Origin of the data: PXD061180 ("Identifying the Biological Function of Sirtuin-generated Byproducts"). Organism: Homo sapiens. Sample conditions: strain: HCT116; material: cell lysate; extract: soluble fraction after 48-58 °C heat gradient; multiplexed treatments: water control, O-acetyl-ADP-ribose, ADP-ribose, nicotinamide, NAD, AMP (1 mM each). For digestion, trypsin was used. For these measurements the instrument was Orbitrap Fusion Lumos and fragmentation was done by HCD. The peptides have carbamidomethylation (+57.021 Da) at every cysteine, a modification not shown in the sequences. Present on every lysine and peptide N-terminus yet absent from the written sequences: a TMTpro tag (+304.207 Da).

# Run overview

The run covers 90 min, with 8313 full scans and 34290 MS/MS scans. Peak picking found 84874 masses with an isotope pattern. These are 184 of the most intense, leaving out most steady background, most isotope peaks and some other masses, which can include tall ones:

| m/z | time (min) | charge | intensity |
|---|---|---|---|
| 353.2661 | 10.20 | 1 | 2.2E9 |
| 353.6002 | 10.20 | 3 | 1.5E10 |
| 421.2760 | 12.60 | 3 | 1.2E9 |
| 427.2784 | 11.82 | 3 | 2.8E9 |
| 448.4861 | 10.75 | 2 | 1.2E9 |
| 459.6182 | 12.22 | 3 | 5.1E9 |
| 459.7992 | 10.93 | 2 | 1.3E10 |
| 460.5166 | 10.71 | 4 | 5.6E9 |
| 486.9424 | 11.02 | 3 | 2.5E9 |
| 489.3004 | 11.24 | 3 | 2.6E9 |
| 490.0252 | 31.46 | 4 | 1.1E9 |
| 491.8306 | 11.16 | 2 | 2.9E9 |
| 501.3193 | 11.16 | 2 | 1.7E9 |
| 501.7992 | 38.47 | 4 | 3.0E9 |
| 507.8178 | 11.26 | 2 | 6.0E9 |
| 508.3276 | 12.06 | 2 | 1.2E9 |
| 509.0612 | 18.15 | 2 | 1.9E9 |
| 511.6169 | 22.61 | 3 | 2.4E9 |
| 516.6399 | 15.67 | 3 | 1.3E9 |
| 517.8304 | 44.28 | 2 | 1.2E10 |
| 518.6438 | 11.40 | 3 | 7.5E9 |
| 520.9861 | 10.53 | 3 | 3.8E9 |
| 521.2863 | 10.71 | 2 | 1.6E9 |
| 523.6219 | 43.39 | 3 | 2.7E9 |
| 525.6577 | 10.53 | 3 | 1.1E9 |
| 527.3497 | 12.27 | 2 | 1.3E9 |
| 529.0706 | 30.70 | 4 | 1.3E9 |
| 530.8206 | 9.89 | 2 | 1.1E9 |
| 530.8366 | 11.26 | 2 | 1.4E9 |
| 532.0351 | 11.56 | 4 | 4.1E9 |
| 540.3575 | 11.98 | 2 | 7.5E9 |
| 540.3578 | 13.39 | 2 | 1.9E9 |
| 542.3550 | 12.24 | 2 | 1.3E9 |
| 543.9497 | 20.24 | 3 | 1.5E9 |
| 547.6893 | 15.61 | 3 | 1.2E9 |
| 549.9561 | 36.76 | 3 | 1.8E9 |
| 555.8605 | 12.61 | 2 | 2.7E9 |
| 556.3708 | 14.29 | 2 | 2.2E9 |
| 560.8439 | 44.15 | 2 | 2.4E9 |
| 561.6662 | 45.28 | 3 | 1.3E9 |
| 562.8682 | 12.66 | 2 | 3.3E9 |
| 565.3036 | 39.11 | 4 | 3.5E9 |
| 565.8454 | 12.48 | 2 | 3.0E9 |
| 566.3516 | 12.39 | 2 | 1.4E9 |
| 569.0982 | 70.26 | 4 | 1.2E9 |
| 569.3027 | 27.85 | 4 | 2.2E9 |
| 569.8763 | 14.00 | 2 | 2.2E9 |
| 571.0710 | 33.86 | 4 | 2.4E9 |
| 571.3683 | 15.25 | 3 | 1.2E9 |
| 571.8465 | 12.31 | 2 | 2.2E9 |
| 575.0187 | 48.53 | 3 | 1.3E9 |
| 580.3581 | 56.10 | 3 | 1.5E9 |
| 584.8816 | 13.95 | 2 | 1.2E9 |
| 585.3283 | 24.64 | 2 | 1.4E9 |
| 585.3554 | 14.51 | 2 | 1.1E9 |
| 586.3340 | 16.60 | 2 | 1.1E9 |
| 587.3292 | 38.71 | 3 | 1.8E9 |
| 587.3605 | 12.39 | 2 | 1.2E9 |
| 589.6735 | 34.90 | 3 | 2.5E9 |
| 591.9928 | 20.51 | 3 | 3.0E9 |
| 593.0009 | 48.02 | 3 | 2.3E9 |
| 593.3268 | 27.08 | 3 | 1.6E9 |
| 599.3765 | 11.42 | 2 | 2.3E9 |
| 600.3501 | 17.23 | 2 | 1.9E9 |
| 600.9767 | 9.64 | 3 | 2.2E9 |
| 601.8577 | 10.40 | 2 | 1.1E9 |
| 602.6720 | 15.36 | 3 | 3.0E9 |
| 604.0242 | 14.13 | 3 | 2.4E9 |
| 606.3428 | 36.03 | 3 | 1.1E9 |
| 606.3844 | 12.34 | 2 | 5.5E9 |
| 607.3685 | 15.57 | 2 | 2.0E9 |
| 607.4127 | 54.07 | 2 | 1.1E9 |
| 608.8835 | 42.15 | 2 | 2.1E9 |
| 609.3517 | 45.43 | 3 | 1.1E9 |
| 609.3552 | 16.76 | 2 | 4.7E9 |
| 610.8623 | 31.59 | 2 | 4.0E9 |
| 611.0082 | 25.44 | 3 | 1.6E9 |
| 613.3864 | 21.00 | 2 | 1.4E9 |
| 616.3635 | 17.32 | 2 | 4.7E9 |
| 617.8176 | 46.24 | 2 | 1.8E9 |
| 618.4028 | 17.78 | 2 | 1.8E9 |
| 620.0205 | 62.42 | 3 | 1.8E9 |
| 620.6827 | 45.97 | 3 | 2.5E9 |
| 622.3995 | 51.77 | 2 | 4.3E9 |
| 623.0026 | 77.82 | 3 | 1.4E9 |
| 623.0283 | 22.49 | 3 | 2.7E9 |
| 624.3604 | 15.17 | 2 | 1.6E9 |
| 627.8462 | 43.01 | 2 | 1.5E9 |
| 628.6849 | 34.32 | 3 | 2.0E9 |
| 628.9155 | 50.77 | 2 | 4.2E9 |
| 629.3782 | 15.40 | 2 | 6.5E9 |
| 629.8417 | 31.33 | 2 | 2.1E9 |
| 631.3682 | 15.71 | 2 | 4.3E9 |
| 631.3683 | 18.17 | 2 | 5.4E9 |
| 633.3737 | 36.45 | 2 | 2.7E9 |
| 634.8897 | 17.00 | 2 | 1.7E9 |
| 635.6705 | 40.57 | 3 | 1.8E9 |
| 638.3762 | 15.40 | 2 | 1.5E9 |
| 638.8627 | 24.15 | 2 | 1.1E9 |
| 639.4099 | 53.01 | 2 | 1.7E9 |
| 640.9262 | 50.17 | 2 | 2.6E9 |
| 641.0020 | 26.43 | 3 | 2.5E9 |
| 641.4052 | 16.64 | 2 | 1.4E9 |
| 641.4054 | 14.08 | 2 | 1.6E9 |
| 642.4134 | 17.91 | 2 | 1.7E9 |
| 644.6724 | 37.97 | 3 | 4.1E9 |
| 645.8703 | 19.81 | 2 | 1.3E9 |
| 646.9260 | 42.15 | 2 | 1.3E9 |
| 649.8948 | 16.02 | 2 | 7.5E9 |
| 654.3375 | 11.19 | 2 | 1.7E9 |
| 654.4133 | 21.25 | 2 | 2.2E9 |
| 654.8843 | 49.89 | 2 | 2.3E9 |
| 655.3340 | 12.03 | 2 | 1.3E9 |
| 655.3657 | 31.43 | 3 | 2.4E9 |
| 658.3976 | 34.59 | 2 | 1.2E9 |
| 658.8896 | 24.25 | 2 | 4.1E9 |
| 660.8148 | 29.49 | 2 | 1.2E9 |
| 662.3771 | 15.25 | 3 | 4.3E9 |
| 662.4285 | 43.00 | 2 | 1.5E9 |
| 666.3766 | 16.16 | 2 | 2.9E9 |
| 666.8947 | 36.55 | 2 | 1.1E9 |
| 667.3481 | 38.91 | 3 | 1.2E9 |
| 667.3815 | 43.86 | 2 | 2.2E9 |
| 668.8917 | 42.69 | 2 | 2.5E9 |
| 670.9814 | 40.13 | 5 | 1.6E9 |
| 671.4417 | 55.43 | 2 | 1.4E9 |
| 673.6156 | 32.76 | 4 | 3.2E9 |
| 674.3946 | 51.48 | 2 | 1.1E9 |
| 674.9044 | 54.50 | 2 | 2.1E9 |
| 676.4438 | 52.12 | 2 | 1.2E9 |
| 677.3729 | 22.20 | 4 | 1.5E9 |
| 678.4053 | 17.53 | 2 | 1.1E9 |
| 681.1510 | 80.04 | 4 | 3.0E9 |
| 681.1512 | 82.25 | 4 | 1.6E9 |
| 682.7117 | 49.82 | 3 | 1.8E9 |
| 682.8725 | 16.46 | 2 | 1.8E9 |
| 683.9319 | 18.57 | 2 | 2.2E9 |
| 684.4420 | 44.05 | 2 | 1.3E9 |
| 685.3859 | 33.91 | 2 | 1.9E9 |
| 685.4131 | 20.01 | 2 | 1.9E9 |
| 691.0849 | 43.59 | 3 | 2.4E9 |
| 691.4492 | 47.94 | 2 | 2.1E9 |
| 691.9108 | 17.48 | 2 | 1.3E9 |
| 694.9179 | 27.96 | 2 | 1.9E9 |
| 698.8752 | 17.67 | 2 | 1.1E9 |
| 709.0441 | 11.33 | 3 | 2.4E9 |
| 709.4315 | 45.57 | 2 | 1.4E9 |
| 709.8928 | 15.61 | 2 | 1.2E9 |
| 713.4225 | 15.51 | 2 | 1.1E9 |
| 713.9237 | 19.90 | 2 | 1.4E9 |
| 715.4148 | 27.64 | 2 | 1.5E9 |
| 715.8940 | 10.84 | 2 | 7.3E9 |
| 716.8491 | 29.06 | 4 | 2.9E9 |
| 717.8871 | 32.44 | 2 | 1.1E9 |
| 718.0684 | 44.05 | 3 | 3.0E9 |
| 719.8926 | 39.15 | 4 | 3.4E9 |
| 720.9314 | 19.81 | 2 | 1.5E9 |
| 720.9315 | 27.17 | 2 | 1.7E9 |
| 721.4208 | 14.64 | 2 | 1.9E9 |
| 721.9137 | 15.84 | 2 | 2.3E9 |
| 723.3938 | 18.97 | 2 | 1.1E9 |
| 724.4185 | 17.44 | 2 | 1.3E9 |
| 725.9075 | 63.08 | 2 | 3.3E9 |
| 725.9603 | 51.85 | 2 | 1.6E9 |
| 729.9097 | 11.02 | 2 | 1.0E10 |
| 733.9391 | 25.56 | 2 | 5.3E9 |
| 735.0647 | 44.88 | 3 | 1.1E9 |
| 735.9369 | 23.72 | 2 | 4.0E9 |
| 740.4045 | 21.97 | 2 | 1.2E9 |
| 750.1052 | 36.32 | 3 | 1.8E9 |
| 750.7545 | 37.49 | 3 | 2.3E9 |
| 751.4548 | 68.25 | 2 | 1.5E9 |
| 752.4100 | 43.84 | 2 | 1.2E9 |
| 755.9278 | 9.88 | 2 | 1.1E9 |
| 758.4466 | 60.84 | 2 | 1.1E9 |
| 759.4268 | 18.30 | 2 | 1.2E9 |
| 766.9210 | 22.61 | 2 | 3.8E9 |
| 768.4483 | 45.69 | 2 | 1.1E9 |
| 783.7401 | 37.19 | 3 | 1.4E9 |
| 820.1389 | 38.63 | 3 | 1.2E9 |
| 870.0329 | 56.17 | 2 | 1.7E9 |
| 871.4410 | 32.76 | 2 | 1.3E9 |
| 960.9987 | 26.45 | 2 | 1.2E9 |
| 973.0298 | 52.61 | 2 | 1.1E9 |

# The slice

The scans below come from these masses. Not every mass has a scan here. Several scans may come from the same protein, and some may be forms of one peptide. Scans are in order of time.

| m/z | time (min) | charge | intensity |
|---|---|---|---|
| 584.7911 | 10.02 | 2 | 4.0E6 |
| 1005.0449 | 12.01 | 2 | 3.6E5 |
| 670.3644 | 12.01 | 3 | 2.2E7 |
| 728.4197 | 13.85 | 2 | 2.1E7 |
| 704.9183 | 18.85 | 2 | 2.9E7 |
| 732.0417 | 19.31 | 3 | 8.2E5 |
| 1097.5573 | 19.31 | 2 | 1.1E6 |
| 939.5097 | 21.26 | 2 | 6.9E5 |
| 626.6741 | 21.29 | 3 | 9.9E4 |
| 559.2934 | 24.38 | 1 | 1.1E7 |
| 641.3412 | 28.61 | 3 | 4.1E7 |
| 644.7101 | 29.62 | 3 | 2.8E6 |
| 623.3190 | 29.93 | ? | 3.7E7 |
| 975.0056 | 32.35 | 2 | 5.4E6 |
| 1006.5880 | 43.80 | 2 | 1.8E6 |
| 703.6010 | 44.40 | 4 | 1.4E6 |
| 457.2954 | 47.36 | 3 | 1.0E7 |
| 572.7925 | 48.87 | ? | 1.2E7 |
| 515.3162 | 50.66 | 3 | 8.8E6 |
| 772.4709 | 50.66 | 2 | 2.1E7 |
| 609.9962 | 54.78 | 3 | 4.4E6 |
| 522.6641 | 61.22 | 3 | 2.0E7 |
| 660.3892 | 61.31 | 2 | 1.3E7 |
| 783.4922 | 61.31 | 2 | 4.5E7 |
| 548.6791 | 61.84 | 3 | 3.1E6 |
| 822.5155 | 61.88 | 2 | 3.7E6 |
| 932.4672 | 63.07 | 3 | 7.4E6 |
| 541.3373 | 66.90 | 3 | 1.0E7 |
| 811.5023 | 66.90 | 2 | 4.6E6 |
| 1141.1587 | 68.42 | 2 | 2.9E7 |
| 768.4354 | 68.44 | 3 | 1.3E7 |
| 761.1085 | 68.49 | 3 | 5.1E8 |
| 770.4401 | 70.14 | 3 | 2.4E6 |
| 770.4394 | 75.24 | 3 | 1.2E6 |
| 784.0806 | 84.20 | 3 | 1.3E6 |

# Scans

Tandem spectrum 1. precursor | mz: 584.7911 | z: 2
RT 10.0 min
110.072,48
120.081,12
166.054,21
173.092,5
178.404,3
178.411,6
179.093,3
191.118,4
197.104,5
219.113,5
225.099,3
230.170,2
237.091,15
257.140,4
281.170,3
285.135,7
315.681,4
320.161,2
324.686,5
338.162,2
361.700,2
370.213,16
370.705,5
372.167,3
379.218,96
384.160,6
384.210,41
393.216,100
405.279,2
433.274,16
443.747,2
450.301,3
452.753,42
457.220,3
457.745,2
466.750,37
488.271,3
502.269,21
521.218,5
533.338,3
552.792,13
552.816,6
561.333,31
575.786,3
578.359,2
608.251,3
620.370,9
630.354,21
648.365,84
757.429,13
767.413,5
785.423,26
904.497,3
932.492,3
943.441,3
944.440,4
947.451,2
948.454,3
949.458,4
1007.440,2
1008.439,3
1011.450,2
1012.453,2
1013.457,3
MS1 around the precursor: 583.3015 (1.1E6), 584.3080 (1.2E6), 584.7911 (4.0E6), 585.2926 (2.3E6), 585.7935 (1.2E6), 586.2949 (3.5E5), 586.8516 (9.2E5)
What each peak is: 110.072 = Imm-H, 120.081 = Imm-F, 166.054 = y1, 173.092 = y2-CH4SO, 191.118 = internal FA-CO, 197.104 = internal SH-CO, 219.113 = internal FA, 225.099 = internal SH, 237.091 = y2, 257.140 = internal HF-CO, 285.135 = internal HF, 320.161 = y3-CH4SO, 372.167 = internal SHF, 384.160 = y3, 384.210 = b4-H2O(2+), 393.216 = b4(2+), 405.279 = a1, 433.274 = b1, 457.220 = y4-CH4SO, 457.745 = b5-H2O(2+), 466.750 = b5(2+), 502.269 = b6(2+), 521.218 = y4, 533.338 = a2, 552.792 = parent-CH4SO(2+), 561.333 = b2, 575.786 = parent-H2O(2+), 608.251 = y5, 620.370 = a3, 630.354 = b3-H2O, 648.365 = b3, 757.429 = a4, 767.413 = b4-H2O, 785.423 = b4, 904.497 = a5, 932.492 = b5
Ranking:
* QQSHFAM[Oxidation] (confident, 99%)
From: Poly(rC)-binding protein 1 (PCBP1, Q15365)

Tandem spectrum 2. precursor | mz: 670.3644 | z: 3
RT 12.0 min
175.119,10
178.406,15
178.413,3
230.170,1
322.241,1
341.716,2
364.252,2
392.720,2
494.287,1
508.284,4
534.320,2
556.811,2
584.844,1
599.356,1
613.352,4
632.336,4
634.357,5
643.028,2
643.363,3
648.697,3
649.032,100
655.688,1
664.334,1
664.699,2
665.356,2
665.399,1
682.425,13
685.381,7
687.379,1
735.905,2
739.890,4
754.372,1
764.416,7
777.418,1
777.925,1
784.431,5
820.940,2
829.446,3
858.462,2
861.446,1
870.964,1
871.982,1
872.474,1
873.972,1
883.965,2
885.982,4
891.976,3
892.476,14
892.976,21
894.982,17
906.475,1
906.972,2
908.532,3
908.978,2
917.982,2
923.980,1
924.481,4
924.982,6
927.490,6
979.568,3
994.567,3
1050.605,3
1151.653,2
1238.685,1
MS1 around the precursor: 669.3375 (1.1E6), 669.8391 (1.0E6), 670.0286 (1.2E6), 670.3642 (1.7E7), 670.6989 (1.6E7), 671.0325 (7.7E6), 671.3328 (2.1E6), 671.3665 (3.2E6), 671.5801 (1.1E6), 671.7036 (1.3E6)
What each peak is: 175.119 = y1, 341.716 = y6(2+), 364.252 = a1, 534.320 = y10(2+), 584.844 = y11(2+), 649.032 = parent-CH4SO(3+), 664.334 = b10(2+), 665.399 = y6-NH3, 682.425 = y6, 685.381 = y13(2+), 735.905 = y14(2+), 754.372 = b4, 861.446 = b14(2+), 908.532 = y8-NH3, 908.978 = b15-H2O(2+), 917.982 = b15(2+), 979.568 = y9-NH3, 1050.605 = y10-NH3, 1151.653 = y11-NH3, 1238.685 = y12-NH3
Ranking:
* SM[Oxidation]TNSTAASRPPVTLR (confident, 99%)
From: Poly(rC)-binding protein 1 (PCBP1, Q15365) (or a close relative)

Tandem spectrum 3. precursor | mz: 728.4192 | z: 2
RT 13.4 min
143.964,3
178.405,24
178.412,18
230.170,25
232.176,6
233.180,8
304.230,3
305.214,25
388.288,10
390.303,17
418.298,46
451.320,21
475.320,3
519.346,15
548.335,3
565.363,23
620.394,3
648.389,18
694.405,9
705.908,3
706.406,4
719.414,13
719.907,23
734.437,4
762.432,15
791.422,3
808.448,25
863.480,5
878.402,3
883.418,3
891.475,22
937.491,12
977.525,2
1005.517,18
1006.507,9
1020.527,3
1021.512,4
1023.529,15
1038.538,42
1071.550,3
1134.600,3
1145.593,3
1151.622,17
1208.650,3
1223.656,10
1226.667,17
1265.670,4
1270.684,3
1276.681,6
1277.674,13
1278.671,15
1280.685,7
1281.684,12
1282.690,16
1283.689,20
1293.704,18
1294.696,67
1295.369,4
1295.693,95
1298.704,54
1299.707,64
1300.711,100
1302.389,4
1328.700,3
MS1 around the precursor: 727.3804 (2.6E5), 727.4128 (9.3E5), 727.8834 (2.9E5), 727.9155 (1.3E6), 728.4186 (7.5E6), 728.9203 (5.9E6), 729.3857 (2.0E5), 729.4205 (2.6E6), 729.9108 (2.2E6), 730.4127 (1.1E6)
What each peak is: 305.214 = tag ion, 390.303 = a1, 418.298 = b1, 451.320 = y1, 519.346 = b2, 548.335 = y2-NH3, 565.363 = y2, 620.394 = a3, 648.389 = b3, 694.405 = y3, 719.414 = parent-H2O(2+), 719.907 = parent-NH3(2+), 734.437 = a4, 762.432 = b4, 791.422 = y4-NH3, 808.448 = y4, 863.480 = a5, 891.475 = b5, 937.491 = y5, 977.525 = a6, 1005.517 = b6, 1020.527 = y6-H2O, 1021.512 = y6-NH3, 1038.538 = y6
Ranking:
* LTENENK (confident, 99%)
From: Protocadherin Fat 1 (FAT1, Q14517)

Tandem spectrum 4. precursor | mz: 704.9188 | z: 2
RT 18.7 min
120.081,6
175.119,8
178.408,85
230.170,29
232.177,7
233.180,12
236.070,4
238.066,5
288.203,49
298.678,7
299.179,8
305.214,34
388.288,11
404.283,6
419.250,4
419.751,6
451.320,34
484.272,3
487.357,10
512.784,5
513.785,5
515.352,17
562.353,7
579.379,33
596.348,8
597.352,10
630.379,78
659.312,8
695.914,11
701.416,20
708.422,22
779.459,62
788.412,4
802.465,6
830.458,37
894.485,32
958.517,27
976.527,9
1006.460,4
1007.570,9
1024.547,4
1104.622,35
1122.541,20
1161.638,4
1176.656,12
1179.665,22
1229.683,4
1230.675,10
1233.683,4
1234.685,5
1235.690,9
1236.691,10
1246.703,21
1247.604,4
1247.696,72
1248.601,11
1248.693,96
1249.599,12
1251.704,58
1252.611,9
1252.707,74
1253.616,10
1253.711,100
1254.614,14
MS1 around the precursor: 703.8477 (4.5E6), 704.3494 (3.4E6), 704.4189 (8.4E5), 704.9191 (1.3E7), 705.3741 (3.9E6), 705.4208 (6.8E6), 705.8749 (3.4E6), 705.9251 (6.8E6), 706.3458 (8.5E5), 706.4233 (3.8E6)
What each peak is: 305.214 = tag ion, 451.320 = y1, 487.357 = a2, 515.352 = b2, 562.353 = y2-NH3, 579.379 = y2, 630.379 = b3, 695.914 = parent-H2O(2+), 701.416 = b4, 708.422 = y3, 779.459 = y4, 802.465 = a5, 830.458 = b5, 894.485 = y5, 958.517 = b6, 1007.570 = y6
Ranking:
* PLDAEQK (confident, 99%)
From: Protocadherin Fat 1 (FAT1, Q14517)

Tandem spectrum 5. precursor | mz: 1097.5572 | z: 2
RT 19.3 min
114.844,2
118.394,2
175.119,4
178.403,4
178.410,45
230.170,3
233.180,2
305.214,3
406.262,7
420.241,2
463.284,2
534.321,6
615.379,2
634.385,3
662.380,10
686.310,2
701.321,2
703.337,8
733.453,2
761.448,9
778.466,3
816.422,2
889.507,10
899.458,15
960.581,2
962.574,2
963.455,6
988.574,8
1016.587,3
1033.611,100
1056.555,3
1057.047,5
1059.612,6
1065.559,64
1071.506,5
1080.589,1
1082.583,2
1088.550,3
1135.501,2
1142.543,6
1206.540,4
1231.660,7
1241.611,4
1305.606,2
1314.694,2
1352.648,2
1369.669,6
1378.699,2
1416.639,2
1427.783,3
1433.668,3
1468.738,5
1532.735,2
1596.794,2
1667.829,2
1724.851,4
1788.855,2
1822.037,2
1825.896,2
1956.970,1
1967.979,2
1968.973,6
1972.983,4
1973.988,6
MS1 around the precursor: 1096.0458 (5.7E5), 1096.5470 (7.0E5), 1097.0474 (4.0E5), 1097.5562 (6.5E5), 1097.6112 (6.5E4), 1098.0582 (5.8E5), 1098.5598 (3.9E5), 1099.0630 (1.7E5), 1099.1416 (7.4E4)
What each peak is: 175.119 = y1, 305.214 = tag ion, 406.262 = b1, 463.284 = b2, 534.321 = b3, 634.385 = a4, 662.380 = b4, 686.310 = y6-NH3, 703.337 = y6, 733.453 = a5, 761.448 = b5, 816.422 = y7, 889.507 = b6, 899.458 = y8-CH4SO, 960.581 = a7, 963.455 = y8, 988.574 = b7, 1059.612 = b8, 1065.559 = parent-CH4SO(2+), 1071.506 = y10-CH4SO, 1088.550 = parent-H2O(2+), 1135.501 = y10, 1142.543 = y11-CH4SO, 1206.540 = y11, 1231.660 = b10, 1241.611 = y12-CH4SO, 1305.606 = y12, 1314.694 = b11-CH4SO, 1369.669 = y13-CH4SO, 1378.699 = b11, 1416.639 = y13-NH3, 1427.783 = b12-CH4SO, 1433.668 = y13, 1468.738 = y14-CH4SO, 1532.735 = y14, 1596.794 = y15-CH4SO, 1667.829 = y16-CH4SO, 1724.851 = y17-CH4SO, 1788.855 = y17
Ranking:
* TGAQVQVAGDM[Oxidation]LPNSTER (confident, 99%)
From: Poly(rC)-binding protein 1 (PCBP1, Q15365) (or a close relative)

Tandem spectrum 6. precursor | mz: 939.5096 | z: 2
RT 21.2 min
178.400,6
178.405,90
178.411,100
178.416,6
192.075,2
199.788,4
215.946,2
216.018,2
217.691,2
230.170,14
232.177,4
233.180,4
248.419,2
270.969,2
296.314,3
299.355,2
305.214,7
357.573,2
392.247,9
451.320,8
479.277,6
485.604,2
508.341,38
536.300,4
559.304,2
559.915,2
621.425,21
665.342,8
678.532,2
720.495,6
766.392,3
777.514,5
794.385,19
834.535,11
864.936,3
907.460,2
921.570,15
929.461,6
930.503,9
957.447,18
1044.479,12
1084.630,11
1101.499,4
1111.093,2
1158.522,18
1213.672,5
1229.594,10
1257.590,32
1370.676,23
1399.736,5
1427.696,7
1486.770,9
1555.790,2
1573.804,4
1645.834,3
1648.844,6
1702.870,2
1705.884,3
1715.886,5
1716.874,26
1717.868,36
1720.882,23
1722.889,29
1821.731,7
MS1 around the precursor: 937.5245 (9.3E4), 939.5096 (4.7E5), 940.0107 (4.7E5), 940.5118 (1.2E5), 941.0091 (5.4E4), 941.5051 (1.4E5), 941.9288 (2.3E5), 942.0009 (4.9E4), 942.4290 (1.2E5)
What each peak is: 305.214 = tag ion, 392.247 = b1, 451.320 = y1, 479.277 = b2, 508.341 = y2, 536.300 = b3, 621.425 = y3, 665.342 = b4, 720.495 = y4, 766.392 = a5, 777.514 = y5, 794.385 = b5, 834.535 = y6, 921.570 = y7, 930.503 = parent-H2O(2+), 957.447 = b6, 1044.479 = b7, 1084.630 = y8, 1101.499 = b8, 1158.522 = b9, 1213.672 = y9, 1229.594 = a10, 1257.590 = b10, 1370.676 = b11, 1399.736 = y11, 1427.696 = b12, 1486.770 = y12
Ranking:
* SSGEEYSGGVIGK (confident, 99%)
From: Protocadherin Fat 1 (FAT1, Q14517)

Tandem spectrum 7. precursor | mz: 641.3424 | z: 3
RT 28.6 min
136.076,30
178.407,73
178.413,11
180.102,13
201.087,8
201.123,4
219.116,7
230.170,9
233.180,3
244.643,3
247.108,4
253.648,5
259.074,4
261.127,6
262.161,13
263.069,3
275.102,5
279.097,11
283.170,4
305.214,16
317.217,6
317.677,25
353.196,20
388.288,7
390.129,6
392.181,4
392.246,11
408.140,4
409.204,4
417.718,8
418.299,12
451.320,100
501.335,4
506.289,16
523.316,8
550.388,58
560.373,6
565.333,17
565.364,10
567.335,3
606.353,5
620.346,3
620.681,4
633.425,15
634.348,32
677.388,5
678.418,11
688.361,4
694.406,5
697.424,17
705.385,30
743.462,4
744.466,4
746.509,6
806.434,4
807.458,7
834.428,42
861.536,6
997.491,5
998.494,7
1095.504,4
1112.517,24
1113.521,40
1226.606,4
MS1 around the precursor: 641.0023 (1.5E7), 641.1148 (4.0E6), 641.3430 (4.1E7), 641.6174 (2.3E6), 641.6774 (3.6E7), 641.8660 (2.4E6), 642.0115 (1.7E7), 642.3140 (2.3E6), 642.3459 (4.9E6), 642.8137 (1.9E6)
What each peak is: 136.076 = Imm-Y, 201.087 = internal AE, 261.127 = internal LM[Oxidation], 279.097 = internal YD, 305.214 = tag ion, 390.129 = internal EYD-H2O, 392.181 = internal YDL, 392.246 = b1, 408.140 = internal EYD, 451.320 = y1, 506.289 = b2, 550.388 = y2, 606.353 = a3, 633.425 = y3-CH4SO, 634.348 = b3, 677.388 = a4, 688.361 = b4-NH3, 697.424 = y3, 705.385 = b4, 746.509 = y4-CH4SO, 806.434 = a5, 834.428 = b5, 861.536 = y5-CH4SO, 997.491 = b6, 1112.517 = b7
Ranking:
* SNQAEYDLM[Oxidation]VK (confident, 99%)
From: Protocadherin Fat 1 (FAT1, Q14517)

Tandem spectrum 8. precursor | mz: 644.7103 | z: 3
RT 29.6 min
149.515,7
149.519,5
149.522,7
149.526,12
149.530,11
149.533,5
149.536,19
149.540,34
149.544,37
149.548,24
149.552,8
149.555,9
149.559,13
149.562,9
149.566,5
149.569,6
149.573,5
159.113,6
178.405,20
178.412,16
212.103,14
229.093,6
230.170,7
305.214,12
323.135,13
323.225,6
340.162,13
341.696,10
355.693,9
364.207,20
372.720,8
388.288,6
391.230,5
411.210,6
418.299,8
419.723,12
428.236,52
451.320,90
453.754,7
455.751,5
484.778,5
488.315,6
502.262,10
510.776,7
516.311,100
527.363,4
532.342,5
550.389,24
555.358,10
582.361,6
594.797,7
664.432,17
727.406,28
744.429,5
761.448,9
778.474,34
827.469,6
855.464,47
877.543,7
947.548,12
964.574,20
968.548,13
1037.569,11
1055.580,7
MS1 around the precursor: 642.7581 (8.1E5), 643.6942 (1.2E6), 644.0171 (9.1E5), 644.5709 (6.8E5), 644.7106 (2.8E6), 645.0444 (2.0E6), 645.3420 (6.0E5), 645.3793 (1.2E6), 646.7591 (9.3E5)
What each peak is: 212.103 = internal NP, 229.093 = internal NN, 305.214 = tag ion, 340.162 = internal PNQ, 451.320 = y1, 488.315 = a2, 516.311 = b2, 550.389 = y2, 664.432 = y3, 727.406 = b4, 761.448 = y4-NH3, 778.474 = y4, 827.469 = a5, 855.464 = b5, 877.543 = y5, 947.548 = y6-NH3, 964.574 = y6, 968.548 = b6, 1037.569 = b7-H2O, 1055.580 = b7
Ranking:
* PNPNQISVNNVK (confident, 99%)
From: Metastasis-associated protein MTA1 (MTA1, Q13330)

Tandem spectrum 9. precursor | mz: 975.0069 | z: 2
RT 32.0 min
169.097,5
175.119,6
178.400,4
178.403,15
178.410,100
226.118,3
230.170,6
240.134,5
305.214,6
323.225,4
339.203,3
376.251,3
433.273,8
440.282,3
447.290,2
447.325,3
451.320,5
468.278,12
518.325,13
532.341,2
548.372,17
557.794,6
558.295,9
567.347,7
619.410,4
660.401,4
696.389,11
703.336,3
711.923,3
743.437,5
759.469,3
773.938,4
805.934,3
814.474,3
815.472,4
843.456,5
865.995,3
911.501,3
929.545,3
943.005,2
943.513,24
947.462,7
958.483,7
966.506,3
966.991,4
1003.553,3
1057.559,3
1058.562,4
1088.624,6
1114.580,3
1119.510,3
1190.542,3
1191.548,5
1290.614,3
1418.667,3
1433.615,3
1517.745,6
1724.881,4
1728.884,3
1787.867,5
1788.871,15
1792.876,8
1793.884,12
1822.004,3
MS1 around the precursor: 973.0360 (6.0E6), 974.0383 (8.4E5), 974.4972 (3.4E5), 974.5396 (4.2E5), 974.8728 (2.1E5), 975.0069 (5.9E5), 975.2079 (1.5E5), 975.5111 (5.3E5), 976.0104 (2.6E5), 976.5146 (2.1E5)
What each peak is: 175.119 = y1, 305.214 = tag ion, 433.273 = b1, 532.341 = b2, 660.401 = b3, 703.336 = y6, 759.469 = b4, 947.462 = y8, 1119.510 = y10, 1190.542 = y11
Ranking:
* QVQVAGDMLPNSTER (probable, 90%)
From: Poly(rC)-binding protein 1 (PCBP1, Q15365) (or a close relative)

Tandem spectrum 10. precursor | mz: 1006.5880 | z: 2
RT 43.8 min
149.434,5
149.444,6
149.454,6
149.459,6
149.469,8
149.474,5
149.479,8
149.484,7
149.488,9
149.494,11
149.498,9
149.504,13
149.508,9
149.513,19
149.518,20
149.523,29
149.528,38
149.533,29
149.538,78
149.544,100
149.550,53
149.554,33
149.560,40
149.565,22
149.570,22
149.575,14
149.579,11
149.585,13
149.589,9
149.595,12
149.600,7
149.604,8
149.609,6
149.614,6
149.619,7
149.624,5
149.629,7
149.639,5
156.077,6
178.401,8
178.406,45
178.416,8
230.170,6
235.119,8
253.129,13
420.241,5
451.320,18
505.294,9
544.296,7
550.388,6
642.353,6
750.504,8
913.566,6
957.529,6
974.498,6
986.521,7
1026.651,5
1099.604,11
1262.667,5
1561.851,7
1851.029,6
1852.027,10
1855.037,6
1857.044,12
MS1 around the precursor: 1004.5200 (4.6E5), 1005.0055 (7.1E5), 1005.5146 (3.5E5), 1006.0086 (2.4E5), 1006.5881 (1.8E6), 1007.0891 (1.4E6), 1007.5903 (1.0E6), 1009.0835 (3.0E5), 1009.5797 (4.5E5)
What each peak is: 451.320 = y1, 505.294 = b2, 550.388 = y2, 642.353 = b3, 750.504 = y4, 913.566 = y5, 986.521 = b7, 1026.651 = y6, 1099.604 = b8, 1262.667 = b9, 1561.851 = b12
Ranking:
* AEHSGTVLYSLVK (probable, 90%)
From: Protocadherin Fat 1 (FAT1, Q14517)

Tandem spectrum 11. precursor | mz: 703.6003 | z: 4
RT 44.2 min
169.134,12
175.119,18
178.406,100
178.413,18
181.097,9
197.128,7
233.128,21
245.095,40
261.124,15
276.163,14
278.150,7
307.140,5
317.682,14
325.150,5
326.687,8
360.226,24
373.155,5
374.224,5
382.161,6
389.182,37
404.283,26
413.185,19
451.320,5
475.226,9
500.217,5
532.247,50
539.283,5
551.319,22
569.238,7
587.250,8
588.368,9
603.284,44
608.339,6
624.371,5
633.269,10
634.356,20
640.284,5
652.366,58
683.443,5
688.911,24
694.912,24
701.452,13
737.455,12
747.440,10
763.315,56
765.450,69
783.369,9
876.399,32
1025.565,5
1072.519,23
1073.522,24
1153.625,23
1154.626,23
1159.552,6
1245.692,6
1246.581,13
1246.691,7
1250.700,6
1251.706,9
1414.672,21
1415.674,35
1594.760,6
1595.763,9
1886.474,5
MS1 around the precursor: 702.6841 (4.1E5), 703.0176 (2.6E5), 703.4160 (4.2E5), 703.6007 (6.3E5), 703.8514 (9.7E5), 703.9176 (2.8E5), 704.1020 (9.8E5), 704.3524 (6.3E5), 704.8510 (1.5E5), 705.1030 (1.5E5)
What each peak is: 169.134 = internal PV-CO, 175.119 = y1, 197.128 = internal PV, 233.128 = internal PY-CO, 245.095 = internal PM[Oxidation], 261.124 = internal PY, 373.155 = y7-H2O(2+), 382.161 = y7(2+), 389.182 = internal PYQ, 404.283 = b1, 413.185 = internal PM[Oxidation]PA, 475.226 = y4, 500.217 = internal PM[Oxidation]PAS, 532.247 = y5, 539.283 = internal PASSPV, 551.319 = b2, 587.250 = internal PM[Oxidation]PASS, 588.368 = b3-CH4SO, 603.284 = y6, 624.371 = a3, 633.269 = internal PYQPM[Oxidation], 634.356 = b3-H2O, 652.366 = b3, 701.452 = b4-CH4SO, 737.455 = a4, 747.440 = b4-H2O, 763.315 = y7, 765.450 = b4, 876.399 = y8, 1025.565 = b6, 1072.519 = y10, 1073.522 = y10 13C, 1153.625 = b7, 1154.626 = b7 13C, 1159.552 = y11, 1246.581 = y12, 1414.672 = y14, 1415.674 = y14 13C, 1594.760 = y16-CH4SO, 1595.763 = y16-CH4SO 13C
Ranking:
* VM[Oxidation]TIPYQPM[Oxidation]PASSPVICAGGQDR (confident, 99%)
From: Poly(rC)-binding protein 1 (PCBP1, Q15365)

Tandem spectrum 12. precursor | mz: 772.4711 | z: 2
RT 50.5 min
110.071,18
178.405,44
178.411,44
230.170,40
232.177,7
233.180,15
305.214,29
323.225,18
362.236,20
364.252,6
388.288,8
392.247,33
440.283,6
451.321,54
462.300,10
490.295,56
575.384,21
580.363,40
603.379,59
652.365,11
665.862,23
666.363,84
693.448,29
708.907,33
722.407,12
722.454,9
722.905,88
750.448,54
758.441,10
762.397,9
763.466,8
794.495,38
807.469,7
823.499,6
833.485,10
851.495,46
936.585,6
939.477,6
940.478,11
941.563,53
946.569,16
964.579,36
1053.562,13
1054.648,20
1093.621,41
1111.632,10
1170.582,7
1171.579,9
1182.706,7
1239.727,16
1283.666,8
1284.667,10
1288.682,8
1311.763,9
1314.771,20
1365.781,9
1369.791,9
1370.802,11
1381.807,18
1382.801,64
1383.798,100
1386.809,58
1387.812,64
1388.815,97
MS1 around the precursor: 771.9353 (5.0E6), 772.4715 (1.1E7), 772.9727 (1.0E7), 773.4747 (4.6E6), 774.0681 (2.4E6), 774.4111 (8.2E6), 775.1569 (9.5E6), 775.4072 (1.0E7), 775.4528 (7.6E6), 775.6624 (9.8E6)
What each peak is: 305.214 = tag ion, 362.236 = b1, 451.321 = y1, 462.300 = a2, 490.295 = b2, 575.384 = a3, 580.363 = y2, 603.379 = b3, 693.448 = y3, 722.454 = a4, 750.448 = b4, 763.466 = parent-H2O(2+), 794.495 = y4, 823.499 = a5, 833.485 = b5-H2O, 851.495 = b5, 936.585 = a6, 941.563 = y5, 946.569 = b6-H2O, 964.579 = b6, 1054.648 = y6, 1093.621 = b7, 1182.706 = y7
Ranking:
* GQIFTLEK (confident, 99%)
From: Protocadherin Fat 1 (FAT1, Q14517)

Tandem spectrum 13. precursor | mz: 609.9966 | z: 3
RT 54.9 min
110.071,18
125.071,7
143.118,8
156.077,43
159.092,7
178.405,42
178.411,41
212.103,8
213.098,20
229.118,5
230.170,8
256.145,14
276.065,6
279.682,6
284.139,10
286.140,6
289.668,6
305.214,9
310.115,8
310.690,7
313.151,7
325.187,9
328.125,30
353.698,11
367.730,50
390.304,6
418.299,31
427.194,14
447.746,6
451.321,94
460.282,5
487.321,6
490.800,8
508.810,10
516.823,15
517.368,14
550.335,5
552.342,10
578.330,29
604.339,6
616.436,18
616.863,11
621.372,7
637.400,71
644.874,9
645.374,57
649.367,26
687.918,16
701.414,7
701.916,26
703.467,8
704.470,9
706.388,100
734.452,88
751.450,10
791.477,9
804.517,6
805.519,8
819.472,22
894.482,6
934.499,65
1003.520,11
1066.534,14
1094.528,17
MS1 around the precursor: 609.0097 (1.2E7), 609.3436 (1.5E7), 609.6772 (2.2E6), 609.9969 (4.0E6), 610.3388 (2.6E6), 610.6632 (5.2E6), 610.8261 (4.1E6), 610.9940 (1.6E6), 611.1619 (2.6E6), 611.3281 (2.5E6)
What each peak is: 159.092 = Imm-W, 229.118 = internal LD, 256.145 = internal PW-CO, 276.065 = internal DC, 284.139 = internal PW, 286.140 = internal GLD, 305.214 = tag ion, 310.690 = y2-NH3(2+), 367.730 = y3(2+), 390.304 = a1, 418.299 = b1, 447.746 = y4(2+), 451.321 = y1, 550.335 = a2, 578.330 = b2, 621.372 = a3, 637.400 = y2, 649.367 = b3, 706.388 = b4, 734.452 = y3, 791.477 = a5, 819.472 = b5, 894.482 = y4, 934.499 = b6, 1066.534 = a7, 1094.528 = b7
Ranking:
* LCAGLDCPWK (confident, 99%)
From: Protocadherin Fat 1 (FAT1, Q14517)

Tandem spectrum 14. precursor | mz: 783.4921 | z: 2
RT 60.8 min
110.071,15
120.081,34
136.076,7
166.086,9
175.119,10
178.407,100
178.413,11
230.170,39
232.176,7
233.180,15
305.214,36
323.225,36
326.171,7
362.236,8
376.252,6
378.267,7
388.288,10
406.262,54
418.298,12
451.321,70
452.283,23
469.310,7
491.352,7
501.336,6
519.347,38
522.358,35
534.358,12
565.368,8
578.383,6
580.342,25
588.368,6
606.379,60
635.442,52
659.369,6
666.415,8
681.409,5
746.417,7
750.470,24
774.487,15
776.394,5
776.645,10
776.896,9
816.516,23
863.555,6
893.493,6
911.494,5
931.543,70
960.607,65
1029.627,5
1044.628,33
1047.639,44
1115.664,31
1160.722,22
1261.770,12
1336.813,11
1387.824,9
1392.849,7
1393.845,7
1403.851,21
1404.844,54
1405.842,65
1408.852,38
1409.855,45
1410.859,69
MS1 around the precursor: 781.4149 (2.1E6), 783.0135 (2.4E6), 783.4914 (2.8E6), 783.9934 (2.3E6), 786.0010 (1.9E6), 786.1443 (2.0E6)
What each peak is: 305.214 = tag ion, 326.171 = internal PLD, 378.267 = a1, 406.262 = b1, 451.321 = y1, 491.352 = a2, 501.336 = b2-H2O, 519.347 = b2, 522.358 = y2, 578.383 = a3, 588.368 = b3-H2O, 606.379 = b3, 635.442 = y3, 750.470 = y4, 774.487 = parent-H2O(2+), 816.516 = b5, 863.555 = y5, 931.543 = b6, 960.607 = y6, 1029.627 = y7-H2O, 1044.628 = b7, 1047.639 = y7, 1115.664 = b8, 1160.722 = y8
Ranking:
* TISPLDLAK (confident, 99%)
From: Poly(rC)-binding protein 1 (PCBP1, Q15365)

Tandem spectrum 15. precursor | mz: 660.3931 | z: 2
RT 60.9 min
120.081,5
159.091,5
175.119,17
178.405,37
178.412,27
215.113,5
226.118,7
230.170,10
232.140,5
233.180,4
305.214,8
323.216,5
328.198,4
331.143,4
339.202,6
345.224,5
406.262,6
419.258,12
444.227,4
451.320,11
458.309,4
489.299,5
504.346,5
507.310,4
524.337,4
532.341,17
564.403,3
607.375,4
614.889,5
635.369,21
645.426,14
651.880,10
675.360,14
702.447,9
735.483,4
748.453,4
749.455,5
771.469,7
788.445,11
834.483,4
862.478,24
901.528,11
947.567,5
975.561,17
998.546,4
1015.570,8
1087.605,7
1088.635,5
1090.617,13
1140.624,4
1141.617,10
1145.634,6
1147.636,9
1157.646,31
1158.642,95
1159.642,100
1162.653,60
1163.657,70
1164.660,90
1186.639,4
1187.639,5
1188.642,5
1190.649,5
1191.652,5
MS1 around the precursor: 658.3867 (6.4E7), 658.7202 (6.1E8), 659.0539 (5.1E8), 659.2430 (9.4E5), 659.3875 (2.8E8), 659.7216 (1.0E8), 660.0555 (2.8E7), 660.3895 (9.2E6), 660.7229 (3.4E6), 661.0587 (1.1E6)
What each peak is: 175.119 = y1, 215.113 = y2-NH3, 232.140 = y2, 305.214 = tag ion, 328.198 = y3-NH3, 331.143 = internal IGC, 345.224 = y3, 419.258 = b1, 444.227 = internal LIGC, 458.309 = y4, 504.346 = a2, 532.341 = b2, 645.426 = b3, 651.880 = parent-NH3(2+), 675.360 = y6, 702.447 = b4, 788.445 = y7, 834.483 = a5, 862.478 = b5, 901.528 = y8, 947.567 = a6, 975.561 = b6
Ranking:
* NLIGCIIGR (confident, 99%)
From: Poly(rC)-binding protein 1 (PCBP1, Q15365)

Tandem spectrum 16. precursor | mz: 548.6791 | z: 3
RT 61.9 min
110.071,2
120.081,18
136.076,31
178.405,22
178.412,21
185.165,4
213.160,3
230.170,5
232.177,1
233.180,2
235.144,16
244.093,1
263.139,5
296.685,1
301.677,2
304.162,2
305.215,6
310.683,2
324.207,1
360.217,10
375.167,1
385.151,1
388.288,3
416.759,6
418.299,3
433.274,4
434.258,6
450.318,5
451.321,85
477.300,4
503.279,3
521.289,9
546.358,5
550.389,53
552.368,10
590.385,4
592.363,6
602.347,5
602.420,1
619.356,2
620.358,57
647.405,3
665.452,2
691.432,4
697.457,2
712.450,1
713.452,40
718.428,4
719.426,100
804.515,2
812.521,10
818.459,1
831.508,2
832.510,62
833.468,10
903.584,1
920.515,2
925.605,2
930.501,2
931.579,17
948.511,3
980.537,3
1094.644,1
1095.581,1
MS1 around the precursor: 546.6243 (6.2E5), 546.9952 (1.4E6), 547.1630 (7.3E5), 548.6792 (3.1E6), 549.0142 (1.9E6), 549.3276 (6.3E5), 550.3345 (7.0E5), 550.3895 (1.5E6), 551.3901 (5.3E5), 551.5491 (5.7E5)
What each peak is: 136.076 = Imm-Y, 185.165 = internal VL-CO, 213.160 = internal VL, 235.144 = internal VY-CO, 263.139 = internal VY, 305.215 = tag ion, 434.258 = b1, 451.321 = y1, 503.279 = b2-H2O, 521.289 = b2, 550.389 = y2, 592.363 = a3, 602.347 = b3-H2O, 620.358 = b3, 691.432 = a4, 713.452 = y3, 719.426 = b4, 804.515 = a5, 812.521 = y4, 832.510 = b5, 903.584 = a6, 925.605 = y5, 931.579 = b6, 1094.644 = b7
Ranking:
* ESVVLVYVK (confident, 99%)
From: Protocadherin Fat 1 (FAT1, Q14517)

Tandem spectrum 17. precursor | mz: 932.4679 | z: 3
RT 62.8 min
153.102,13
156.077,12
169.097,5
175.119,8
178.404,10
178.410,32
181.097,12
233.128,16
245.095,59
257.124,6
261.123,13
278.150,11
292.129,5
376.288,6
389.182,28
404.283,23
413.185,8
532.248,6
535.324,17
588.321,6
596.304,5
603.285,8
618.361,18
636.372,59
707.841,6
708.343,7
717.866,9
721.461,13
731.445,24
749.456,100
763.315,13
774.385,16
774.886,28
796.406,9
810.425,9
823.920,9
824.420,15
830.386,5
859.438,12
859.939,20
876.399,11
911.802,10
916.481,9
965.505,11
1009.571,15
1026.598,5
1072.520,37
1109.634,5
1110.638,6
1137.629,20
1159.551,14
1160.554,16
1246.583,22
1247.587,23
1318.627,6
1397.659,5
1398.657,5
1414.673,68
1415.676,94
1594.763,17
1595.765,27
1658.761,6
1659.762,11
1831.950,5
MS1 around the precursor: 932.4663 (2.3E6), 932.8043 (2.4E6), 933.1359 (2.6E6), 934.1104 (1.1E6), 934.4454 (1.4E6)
Against scan 11, this peptide measures about 15.99 Da lighter. Shared peaks include that scan's y5, y6, y7, y8, y10, y11, y12 and y14. Moved by the same mass: scan 11's b2 to 535.324, b3 to 636.372, b4 to 749.456, b6 to 1009.571, b7 to 1137.629.
What each peak is: 169.097 = internal PA, 175.119 = y1, 233.128 = internal PY-CO, 245.095 = internal PM[Oxidation], 261.123 = internal PY, 292.129 = internal YQ, 376.288 = a1, 389.182 = internal PYQ, 404.283 = b1, 413.185 = internal PM[Oxidation]PA, 532.248 = y5, 535.324 = b2, 603.285 = y6, 618.361 = b3-H2O, 636.372 = b3, 707.841 = y14(2+), 708.343 = y14(2+) 13C, 721.461 = a4, 731.445 = b4-H2O, 749.456 = b4, 763.315 = y7, 876.399 = y8, 1009.571 = b6, 1072.520 = y10, 1109.634 = a7, 1110.638 = a7 13C, 1137.629 = b7, 1159.551 = y11, 1160.554 = y11 13C, 1246.583 = y12, 1247.587 = y12 13C, 1397.659 = y14-NH3, 1398.657 = y14-NH3 13C, 1414.673 = y14, 1415.676 = y14 13C, 1594.763 = y16-CH4SO, 1595.765 = y16-CH4SO 13C, 1658.761 = y16, 1659.762 = y16 13C
Ranking:
* VMTIPYQPM[Oxidation]PASSPVICAGGQDR (confident, 99%)
From: Poly(rC)-binding protein 1 (PCBP1, Q15365)

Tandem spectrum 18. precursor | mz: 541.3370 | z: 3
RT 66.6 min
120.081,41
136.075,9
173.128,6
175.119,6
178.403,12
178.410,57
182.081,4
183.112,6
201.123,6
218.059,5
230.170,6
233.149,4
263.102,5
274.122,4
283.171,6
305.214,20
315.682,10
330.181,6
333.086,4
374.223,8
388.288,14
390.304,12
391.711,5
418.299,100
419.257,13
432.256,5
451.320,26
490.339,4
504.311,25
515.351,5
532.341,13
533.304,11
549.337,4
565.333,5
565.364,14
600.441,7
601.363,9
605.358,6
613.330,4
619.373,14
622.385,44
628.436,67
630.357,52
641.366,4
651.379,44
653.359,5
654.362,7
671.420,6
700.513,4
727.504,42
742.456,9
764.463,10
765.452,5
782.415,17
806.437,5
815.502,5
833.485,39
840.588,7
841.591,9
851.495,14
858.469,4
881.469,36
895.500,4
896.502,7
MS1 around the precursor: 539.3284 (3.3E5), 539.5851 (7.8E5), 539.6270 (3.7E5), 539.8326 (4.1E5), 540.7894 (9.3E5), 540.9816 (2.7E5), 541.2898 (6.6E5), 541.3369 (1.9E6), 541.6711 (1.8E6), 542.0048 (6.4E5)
What each peak is: 305.214 = tag ion, 390.304 = a1, 391.711 = y4(2+), 418.299 = b1, 451.320 = y1, 515.351 = b2, 565.364 = y2, 600.441 = a3, 605.358 = y3-NH3, 622.385 = y3, 628.436 = b3, 727.504 = b4, 782.415 = y4, 840.588 = b5, 895.500 = y5
Ranking:
* IPIVLCGNK (confident, 99%)
From: GTP-binding nuclear protein Ran (RAN, P62826)

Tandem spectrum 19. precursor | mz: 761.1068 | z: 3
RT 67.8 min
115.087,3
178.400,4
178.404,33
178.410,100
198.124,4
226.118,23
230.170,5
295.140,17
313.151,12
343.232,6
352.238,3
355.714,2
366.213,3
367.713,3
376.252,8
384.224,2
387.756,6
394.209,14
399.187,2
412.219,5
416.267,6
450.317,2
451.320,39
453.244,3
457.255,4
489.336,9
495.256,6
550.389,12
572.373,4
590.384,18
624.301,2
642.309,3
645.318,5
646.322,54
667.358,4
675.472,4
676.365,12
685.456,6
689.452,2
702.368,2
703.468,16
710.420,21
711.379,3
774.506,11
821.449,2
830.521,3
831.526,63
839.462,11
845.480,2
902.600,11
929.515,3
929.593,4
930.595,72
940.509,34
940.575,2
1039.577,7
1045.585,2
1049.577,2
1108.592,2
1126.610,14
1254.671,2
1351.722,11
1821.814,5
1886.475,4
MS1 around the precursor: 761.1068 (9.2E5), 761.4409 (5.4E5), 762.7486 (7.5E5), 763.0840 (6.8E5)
What each peak is: 198.124 = internal PQ-CO, 226.118 = internal PQ, 295.140 = internal PQS-H2O, 313.151 = internal PQS, 355.714 = y3(2+), 376.252 = b1, 412.219 = internal VPQS, 451.320 = y1, 489.336 = b2, 550.389 = y2, 572.373 = b3-H2O, 590.384 = b3, 642.309 = internal PQSVTE, 667.358 = y9-H2O(2+), 675.472 = a4, 676.365 = y9(2+), 685.456 = b4-H2O, 703.468 = b4, 710.420 = y3, 774.506 = b5, 821.449 = y4-H2O, 831.526 = b6, 839.462 = y4, 902.600 = a7, 930.595 = b7, 940.509 = y5, 1039.577 = y6, 1108.592 = y7-H2O, 1126.610 = y7, 1254.671 = y8, 1351.722 = y9
Ranking:
* AITIAGVPQSVTECVK (confident, 99%)
From: Poly(rC)-binding protein 1 (PCBP1, Q15365)

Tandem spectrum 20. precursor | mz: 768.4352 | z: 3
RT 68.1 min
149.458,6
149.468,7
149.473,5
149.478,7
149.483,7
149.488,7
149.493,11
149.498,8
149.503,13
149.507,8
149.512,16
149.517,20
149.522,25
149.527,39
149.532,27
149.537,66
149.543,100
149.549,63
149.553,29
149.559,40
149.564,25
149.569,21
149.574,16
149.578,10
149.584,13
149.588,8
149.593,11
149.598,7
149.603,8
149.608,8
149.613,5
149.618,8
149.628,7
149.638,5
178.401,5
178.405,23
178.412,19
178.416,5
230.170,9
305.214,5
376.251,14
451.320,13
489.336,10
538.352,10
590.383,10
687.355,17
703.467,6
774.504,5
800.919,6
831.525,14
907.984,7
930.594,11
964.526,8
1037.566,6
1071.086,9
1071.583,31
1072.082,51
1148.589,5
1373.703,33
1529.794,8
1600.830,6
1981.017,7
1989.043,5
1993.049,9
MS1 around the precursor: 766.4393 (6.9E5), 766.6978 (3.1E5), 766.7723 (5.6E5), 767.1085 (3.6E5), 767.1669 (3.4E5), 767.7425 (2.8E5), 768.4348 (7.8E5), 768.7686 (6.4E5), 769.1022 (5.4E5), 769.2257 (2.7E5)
Against scan 19, the neutral mass is about 21.99 Da heavier. Shared peaks include that scan's b1, b2, b3, b4, b5, b6, b7 and y1. Shifted by that mass, divided by the ion's charge: that scan's y7 to 1148.589, y9 to 1373.703, y9(2+) to 687.355.
What each peak is: 305.214 = tag ion, 376.251 = b1, 451.320 = y1, 489.336 = b2, 590.383 = b3, 687.355 = y9(2+), 703.467 = b4, 774.504 = b5, 800.919 = y12(2+), 831.525 = b6, 907.984 = y14(2+), 930.594 = b7, 964.526 = y15(2+), 1148.589 = y7, 1373.703 = y9, 1529.794 = y11, 1600.830 = y12
Ranking:
* AITIAGVPQSVTECVK, carrying a sodium ion in place of a proton (+21.982 Da) at an undetermined site (probable, 90%)
From: Poly(rC)-binding protein 1 (PCBP1, Q15365)

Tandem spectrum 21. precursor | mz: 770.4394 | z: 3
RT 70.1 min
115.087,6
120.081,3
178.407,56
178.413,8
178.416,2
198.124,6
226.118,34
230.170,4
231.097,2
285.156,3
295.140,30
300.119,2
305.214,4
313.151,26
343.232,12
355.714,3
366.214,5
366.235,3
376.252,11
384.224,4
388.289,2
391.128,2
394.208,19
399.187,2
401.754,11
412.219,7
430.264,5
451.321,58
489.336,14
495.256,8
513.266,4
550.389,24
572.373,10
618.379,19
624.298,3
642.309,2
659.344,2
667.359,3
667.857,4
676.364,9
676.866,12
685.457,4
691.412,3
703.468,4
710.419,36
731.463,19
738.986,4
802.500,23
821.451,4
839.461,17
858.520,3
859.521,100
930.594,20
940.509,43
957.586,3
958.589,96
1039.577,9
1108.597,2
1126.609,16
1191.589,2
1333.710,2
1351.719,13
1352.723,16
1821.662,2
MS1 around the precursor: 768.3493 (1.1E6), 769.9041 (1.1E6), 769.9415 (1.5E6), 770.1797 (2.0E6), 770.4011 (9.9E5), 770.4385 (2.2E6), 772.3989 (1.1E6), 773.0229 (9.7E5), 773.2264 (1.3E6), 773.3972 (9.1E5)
Relative to scan 19, this peptide measures about 28.00 Da heavier. Shared peaks include scan 19's y3, y3(2+), y4, y5, y6, y7, y9 and y9(2+). Moved by the same mass: scan 19's b3 to 618.379, b4 to 731.463, b5 to 802.500, b6 to 859.521, b7 to 958.589.
What each peak is: 198.124 = internal PQ-CO, 226.118 = internal PQ, 231.097 = internal TE, 295.140 = internal PQS-H2O, 305.214 = tag ion, 313.151 = internal PQS, 355.714 = y3(2+), 376.252 = b1, 391.128 = internal TEC, 412.219 = internal VPQS, 451.321 = y1, 489.336 = b2, 513.266 = internal PQSVT, 550.389 = y2, 618.379 = b3, 642.309 = internal PQSVTE, 667.359 = y9-H2O(2+), 667.857 = y9-NH3(2+), 676.364 = y9(2+), 676.866 = y9(2+) 13C, 703.468 = a4, 710.419 = y3, 731.463 = b4, 802.500 = b5, 821.451 = y4-H2O, 839.461 = y4, 859.521 = b6, 930.594 = a7, 940.509 = y5, 958.589 = b7, 1039.577 = y6, 1108.597 = y7-H2O, 1126.609 = y7, 1333.710 = y9-H2O, 1351.719 = y9, 1352.723 = y9 13C
Ranking:
* AIT[Formyl]IAGVPQSVTECVK (probable, 90%)
From: Poly(rC)-binding protein 1 (PCBP1, Q15365)

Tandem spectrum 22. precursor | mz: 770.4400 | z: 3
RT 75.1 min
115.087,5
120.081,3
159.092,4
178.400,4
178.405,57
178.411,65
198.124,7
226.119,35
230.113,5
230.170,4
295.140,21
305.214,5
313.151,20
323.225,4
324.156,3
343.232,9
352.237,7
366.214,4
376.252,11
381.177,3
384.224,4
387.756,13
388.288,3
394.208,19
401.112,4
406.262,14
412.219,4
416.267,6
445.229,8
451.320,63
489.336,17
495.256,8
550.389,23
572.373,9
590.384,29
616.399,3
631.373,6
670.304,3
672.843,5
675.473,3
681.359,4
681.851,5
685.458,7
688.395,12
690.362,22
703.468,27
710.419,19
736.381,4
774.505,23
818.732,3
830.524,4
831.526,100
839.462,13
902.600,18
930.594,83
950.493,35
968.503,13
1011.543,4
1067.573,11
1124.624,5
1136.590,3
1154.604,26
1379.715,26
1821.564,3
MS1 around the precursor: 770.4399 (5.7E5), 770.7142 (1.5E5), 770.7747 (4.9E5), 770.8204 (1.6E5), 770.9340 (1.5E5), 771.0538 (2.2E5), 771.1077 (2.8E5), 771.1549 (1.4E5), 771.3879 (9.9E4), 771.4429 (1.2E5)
Same precursor as scan 21, but 5 min later. A modification may sit on another residue here, which would move the fragments between the two sites. The peaks in common include that scan's b1, b2, y1, y2, y3 and y4.
What each peak is: 198.124 = internal PQ-CO, 226.119 = internal PQ, 295.140 = internal PQS-H2O, 305.214 = tag ion, 313.151 = internal PQS, 376.252 = b1, 412.219 = internal VPQS, 451.320 = y1, 489.336 = b2, 550.389 = y2, 572.373 = b3-H2O, 590.384 = b3, 670.304 = internal PQSVT[Formyl]E, 675.473 = a4, 681.359 = y9-H2O(2+), 681.851 = y9-NH3(2+), 685.458 = b4-H2O, 690.362 = y9(2+), 703.468 = b4, 710.419 = y3, 774.505 = b5, 831.526 = b6, 839.462 = y4, 902.600 = a7, 930.594 = b7, 950.493 = y5-H2O, 968.503 = y5, 1067.573 = y6, 1136.590 = y7-H2O, 1154.604 = y7, 1379.715 = y9
Ranking:
* AITIAGVPQSVT[Formyl]ECVK (probable, 90%)
From: Poly(rC)-binding protein 1 (PCBP1, Q15365)

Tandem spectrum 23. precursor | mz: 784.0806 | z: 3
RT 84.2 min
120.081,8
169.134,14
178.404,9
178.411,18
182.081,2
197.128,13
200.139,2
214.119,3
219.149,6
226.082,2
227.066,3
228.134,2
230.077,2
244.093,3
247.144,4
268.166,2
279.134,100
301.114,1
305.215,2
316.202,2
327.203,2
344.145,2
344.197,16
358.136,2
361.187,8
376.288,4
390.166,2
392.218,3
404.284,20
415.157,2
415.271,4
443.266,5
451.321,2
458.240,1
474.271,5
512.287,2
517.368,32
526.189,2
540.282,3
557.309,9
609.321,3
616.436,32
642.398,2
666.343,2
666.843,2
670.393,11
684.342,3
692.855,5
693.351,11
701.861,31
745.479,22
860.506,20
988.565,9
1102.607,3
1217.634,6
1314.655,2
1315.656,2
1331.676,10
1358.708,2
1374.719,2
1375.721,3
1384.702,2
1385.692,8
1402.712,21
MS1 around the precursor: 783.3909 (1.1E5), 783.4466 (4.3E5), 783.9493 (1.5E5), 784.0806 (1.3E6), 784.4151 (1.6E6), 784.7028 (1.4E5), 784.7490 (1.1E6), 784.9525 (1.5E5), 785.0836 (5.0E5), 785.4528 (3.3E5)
What each peak is: 120.081 = Imm-F, 169.134 = internal PV-CO, 182.081 = y1, 197.128 = internal PV, 200.139 = internal NL-CO, 214.119 = internal VN, 219.149 = internal VF-CO, 228.134 = internal NL, 230.077 = internal ND, 244.093 = internal DQ, 247.144 = internal VF, 268.166 = internal APV, 279.134 = y2, 301.114 = internal DNA, 305.215 = tag ion, 327.203 = internal VNL, 344.145 = internal VED, 344.197 = internal PVF, 358.136 = internal DQN, 361.187 = internal FVN, 376.288 = a1, 392.218 = y3, 404.284 = b1, 415.157 = internal NDNA, 443.266 = internal PVFV, 474.271 = internal FVNL, 517.368 = b2, 557.309 = internal PVFVN, 616.436 = b3, 670.393 = internal PVFVNL, 745.479 = b4, 860.506 = b5, 988.565 = b6, 1102.607 = b7, 1217.634 = b8, 1314.655 = b9-NH3, 1315.656 = b9-NH3 13C, 1331.676 = b9, 1374.719 = a10, 1375.721 = a10 13C, 1384.702 = b10-H2O, 1385.692 = b10-NH3, 1402.712 = b10
Ranking:
* VIVEDQNDNAPVFVNLPY (confident, 99%)
From: Protocadherin Fat 1 (FAT1, Q14517)

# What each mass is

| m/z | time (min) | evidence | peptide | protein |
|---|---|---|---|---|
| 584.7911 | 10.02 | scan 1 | QQSHFAM[Oxidation] | PCBP1 |
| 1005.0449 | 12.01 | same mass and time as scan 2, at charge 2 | SM[Oxidation]TNSTAASRPPVTLR | PCBP1 (or a close relative) |
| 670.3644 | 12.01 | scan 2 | SM[Oxidation]TNSTAASRPPVTLR | PCBP1 (or a close relative) |
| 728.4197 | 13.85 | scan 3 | LTENENK | FAT1 |
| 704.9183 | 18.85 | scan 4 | PLDAEQK | FAT1 |
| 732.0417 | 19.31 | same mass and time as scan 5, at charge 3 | TGAQVQVAGDM[Oxidation]LPNSTER | PCBP1 (or a close relative) |
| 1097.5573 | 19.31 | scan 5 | TGAQVQVAGDM[Oxidation]LPNSTER | PCBP1 (or a close relative) |
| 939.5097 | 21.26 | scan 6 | SSGEEYSGGVIGK | FAT1 |
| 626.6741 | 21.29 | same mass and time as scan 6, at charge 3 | SSGEEYSGGVIGK | FAT1 |
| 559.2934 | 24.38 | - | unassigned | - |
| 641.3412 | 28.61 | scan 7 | SNQAEYDLM[Oxidation]VK | FAT1 |
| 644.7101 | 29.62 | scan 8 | PNPNQISVNNVK | MTA1 |
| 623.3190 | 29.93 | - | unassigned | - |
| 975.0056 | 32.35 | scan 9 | QVQVAGDMLPNSTER | PCBP1 (or a close relative) |
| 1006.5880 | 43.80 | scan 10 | AEHSGTVLYSLVK | FAT1 |
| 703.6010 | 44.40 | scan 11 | VM[Oxidation]TIPYQPM[Oxidation]PASSPVICAGGQDR | PCBP1 |
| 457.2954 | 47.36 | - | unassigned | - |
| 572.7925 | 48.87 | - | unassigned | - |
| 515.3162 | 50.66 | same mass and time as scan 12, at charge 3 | GQIFTLEK | FAT1 |
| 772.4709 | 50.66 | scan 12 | GQIFTLEK | FAT1 |
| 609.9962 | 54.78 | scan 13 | LCAGLDCPWK | FAT1 |
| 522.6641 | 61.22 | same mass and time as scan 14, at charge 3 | TISPLDLAK | PCBP1 |
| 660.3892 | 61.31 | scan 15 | NLIGCIIGR | PCBP1 |
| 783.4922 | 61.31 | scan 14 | TISPLDLAK | PCBP1 |
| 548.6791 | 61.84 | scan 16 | ESVVLVYVK | FAT1 |
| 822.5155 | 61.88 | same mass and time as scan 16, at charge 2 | ESVVLVYVK | FAT1 |
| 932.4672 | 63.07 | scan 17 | VMTIPYQPM[Oxidation]PASSPVICAGGQDR | PCBP1 |
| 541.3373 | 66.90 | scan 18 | IPIVLCGNK | RAN |
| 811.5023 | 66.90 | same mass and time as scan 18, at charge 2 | IPIVLCGNK | RAN |
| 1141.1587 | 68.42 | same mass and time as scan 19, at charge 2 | AITIAGVPQSVTECVK | PCBP1 |
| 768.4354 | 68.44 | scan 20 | AITIAGVPQSVTECVK with a sodium ion in place of a proton (+21.982 Da); the site is not settled | PCBP1 |
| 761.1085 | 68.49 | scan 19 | AITIAGVPQSVTECVK | PCBP1 |
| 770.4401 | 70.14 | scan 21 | AIT[Formyl]IAGVPQSVTECVK | PCBP1 |
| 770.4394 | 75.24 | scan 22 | AITIAGVPQSVT[Formyl]ECVK | PCBP1 |
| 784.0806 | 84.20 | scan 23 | VIVEDQNDNAPVFVNLPY | FAT1 |

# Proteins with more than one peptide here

- Scans 1, 2, 5, 9, 11, 14, 15, 17, 19, 20, 21 and 22: 8 peptides of Poly(rC)-binding protein 1 (PCBP1, Q15365). These scans cover residues 86-101, 127-160, 178-200, 229-237, 244-250 and 289-297 of its 356 residues. 3 of the peptides could also come from a close relative.
- Scans 3, 4, 6, 7, 10, 12, 13, 16 and 23: 9 peptides of Protocadherin Fat 1 (FAT1, Q14517). These scans cover residues 1416-1422, 1628-1638, 2069-2086, 2546-2553, 2684-2692, 2727-2739, 3554-3566, 3737-3746 and 3844-3850 of its 4588 residues.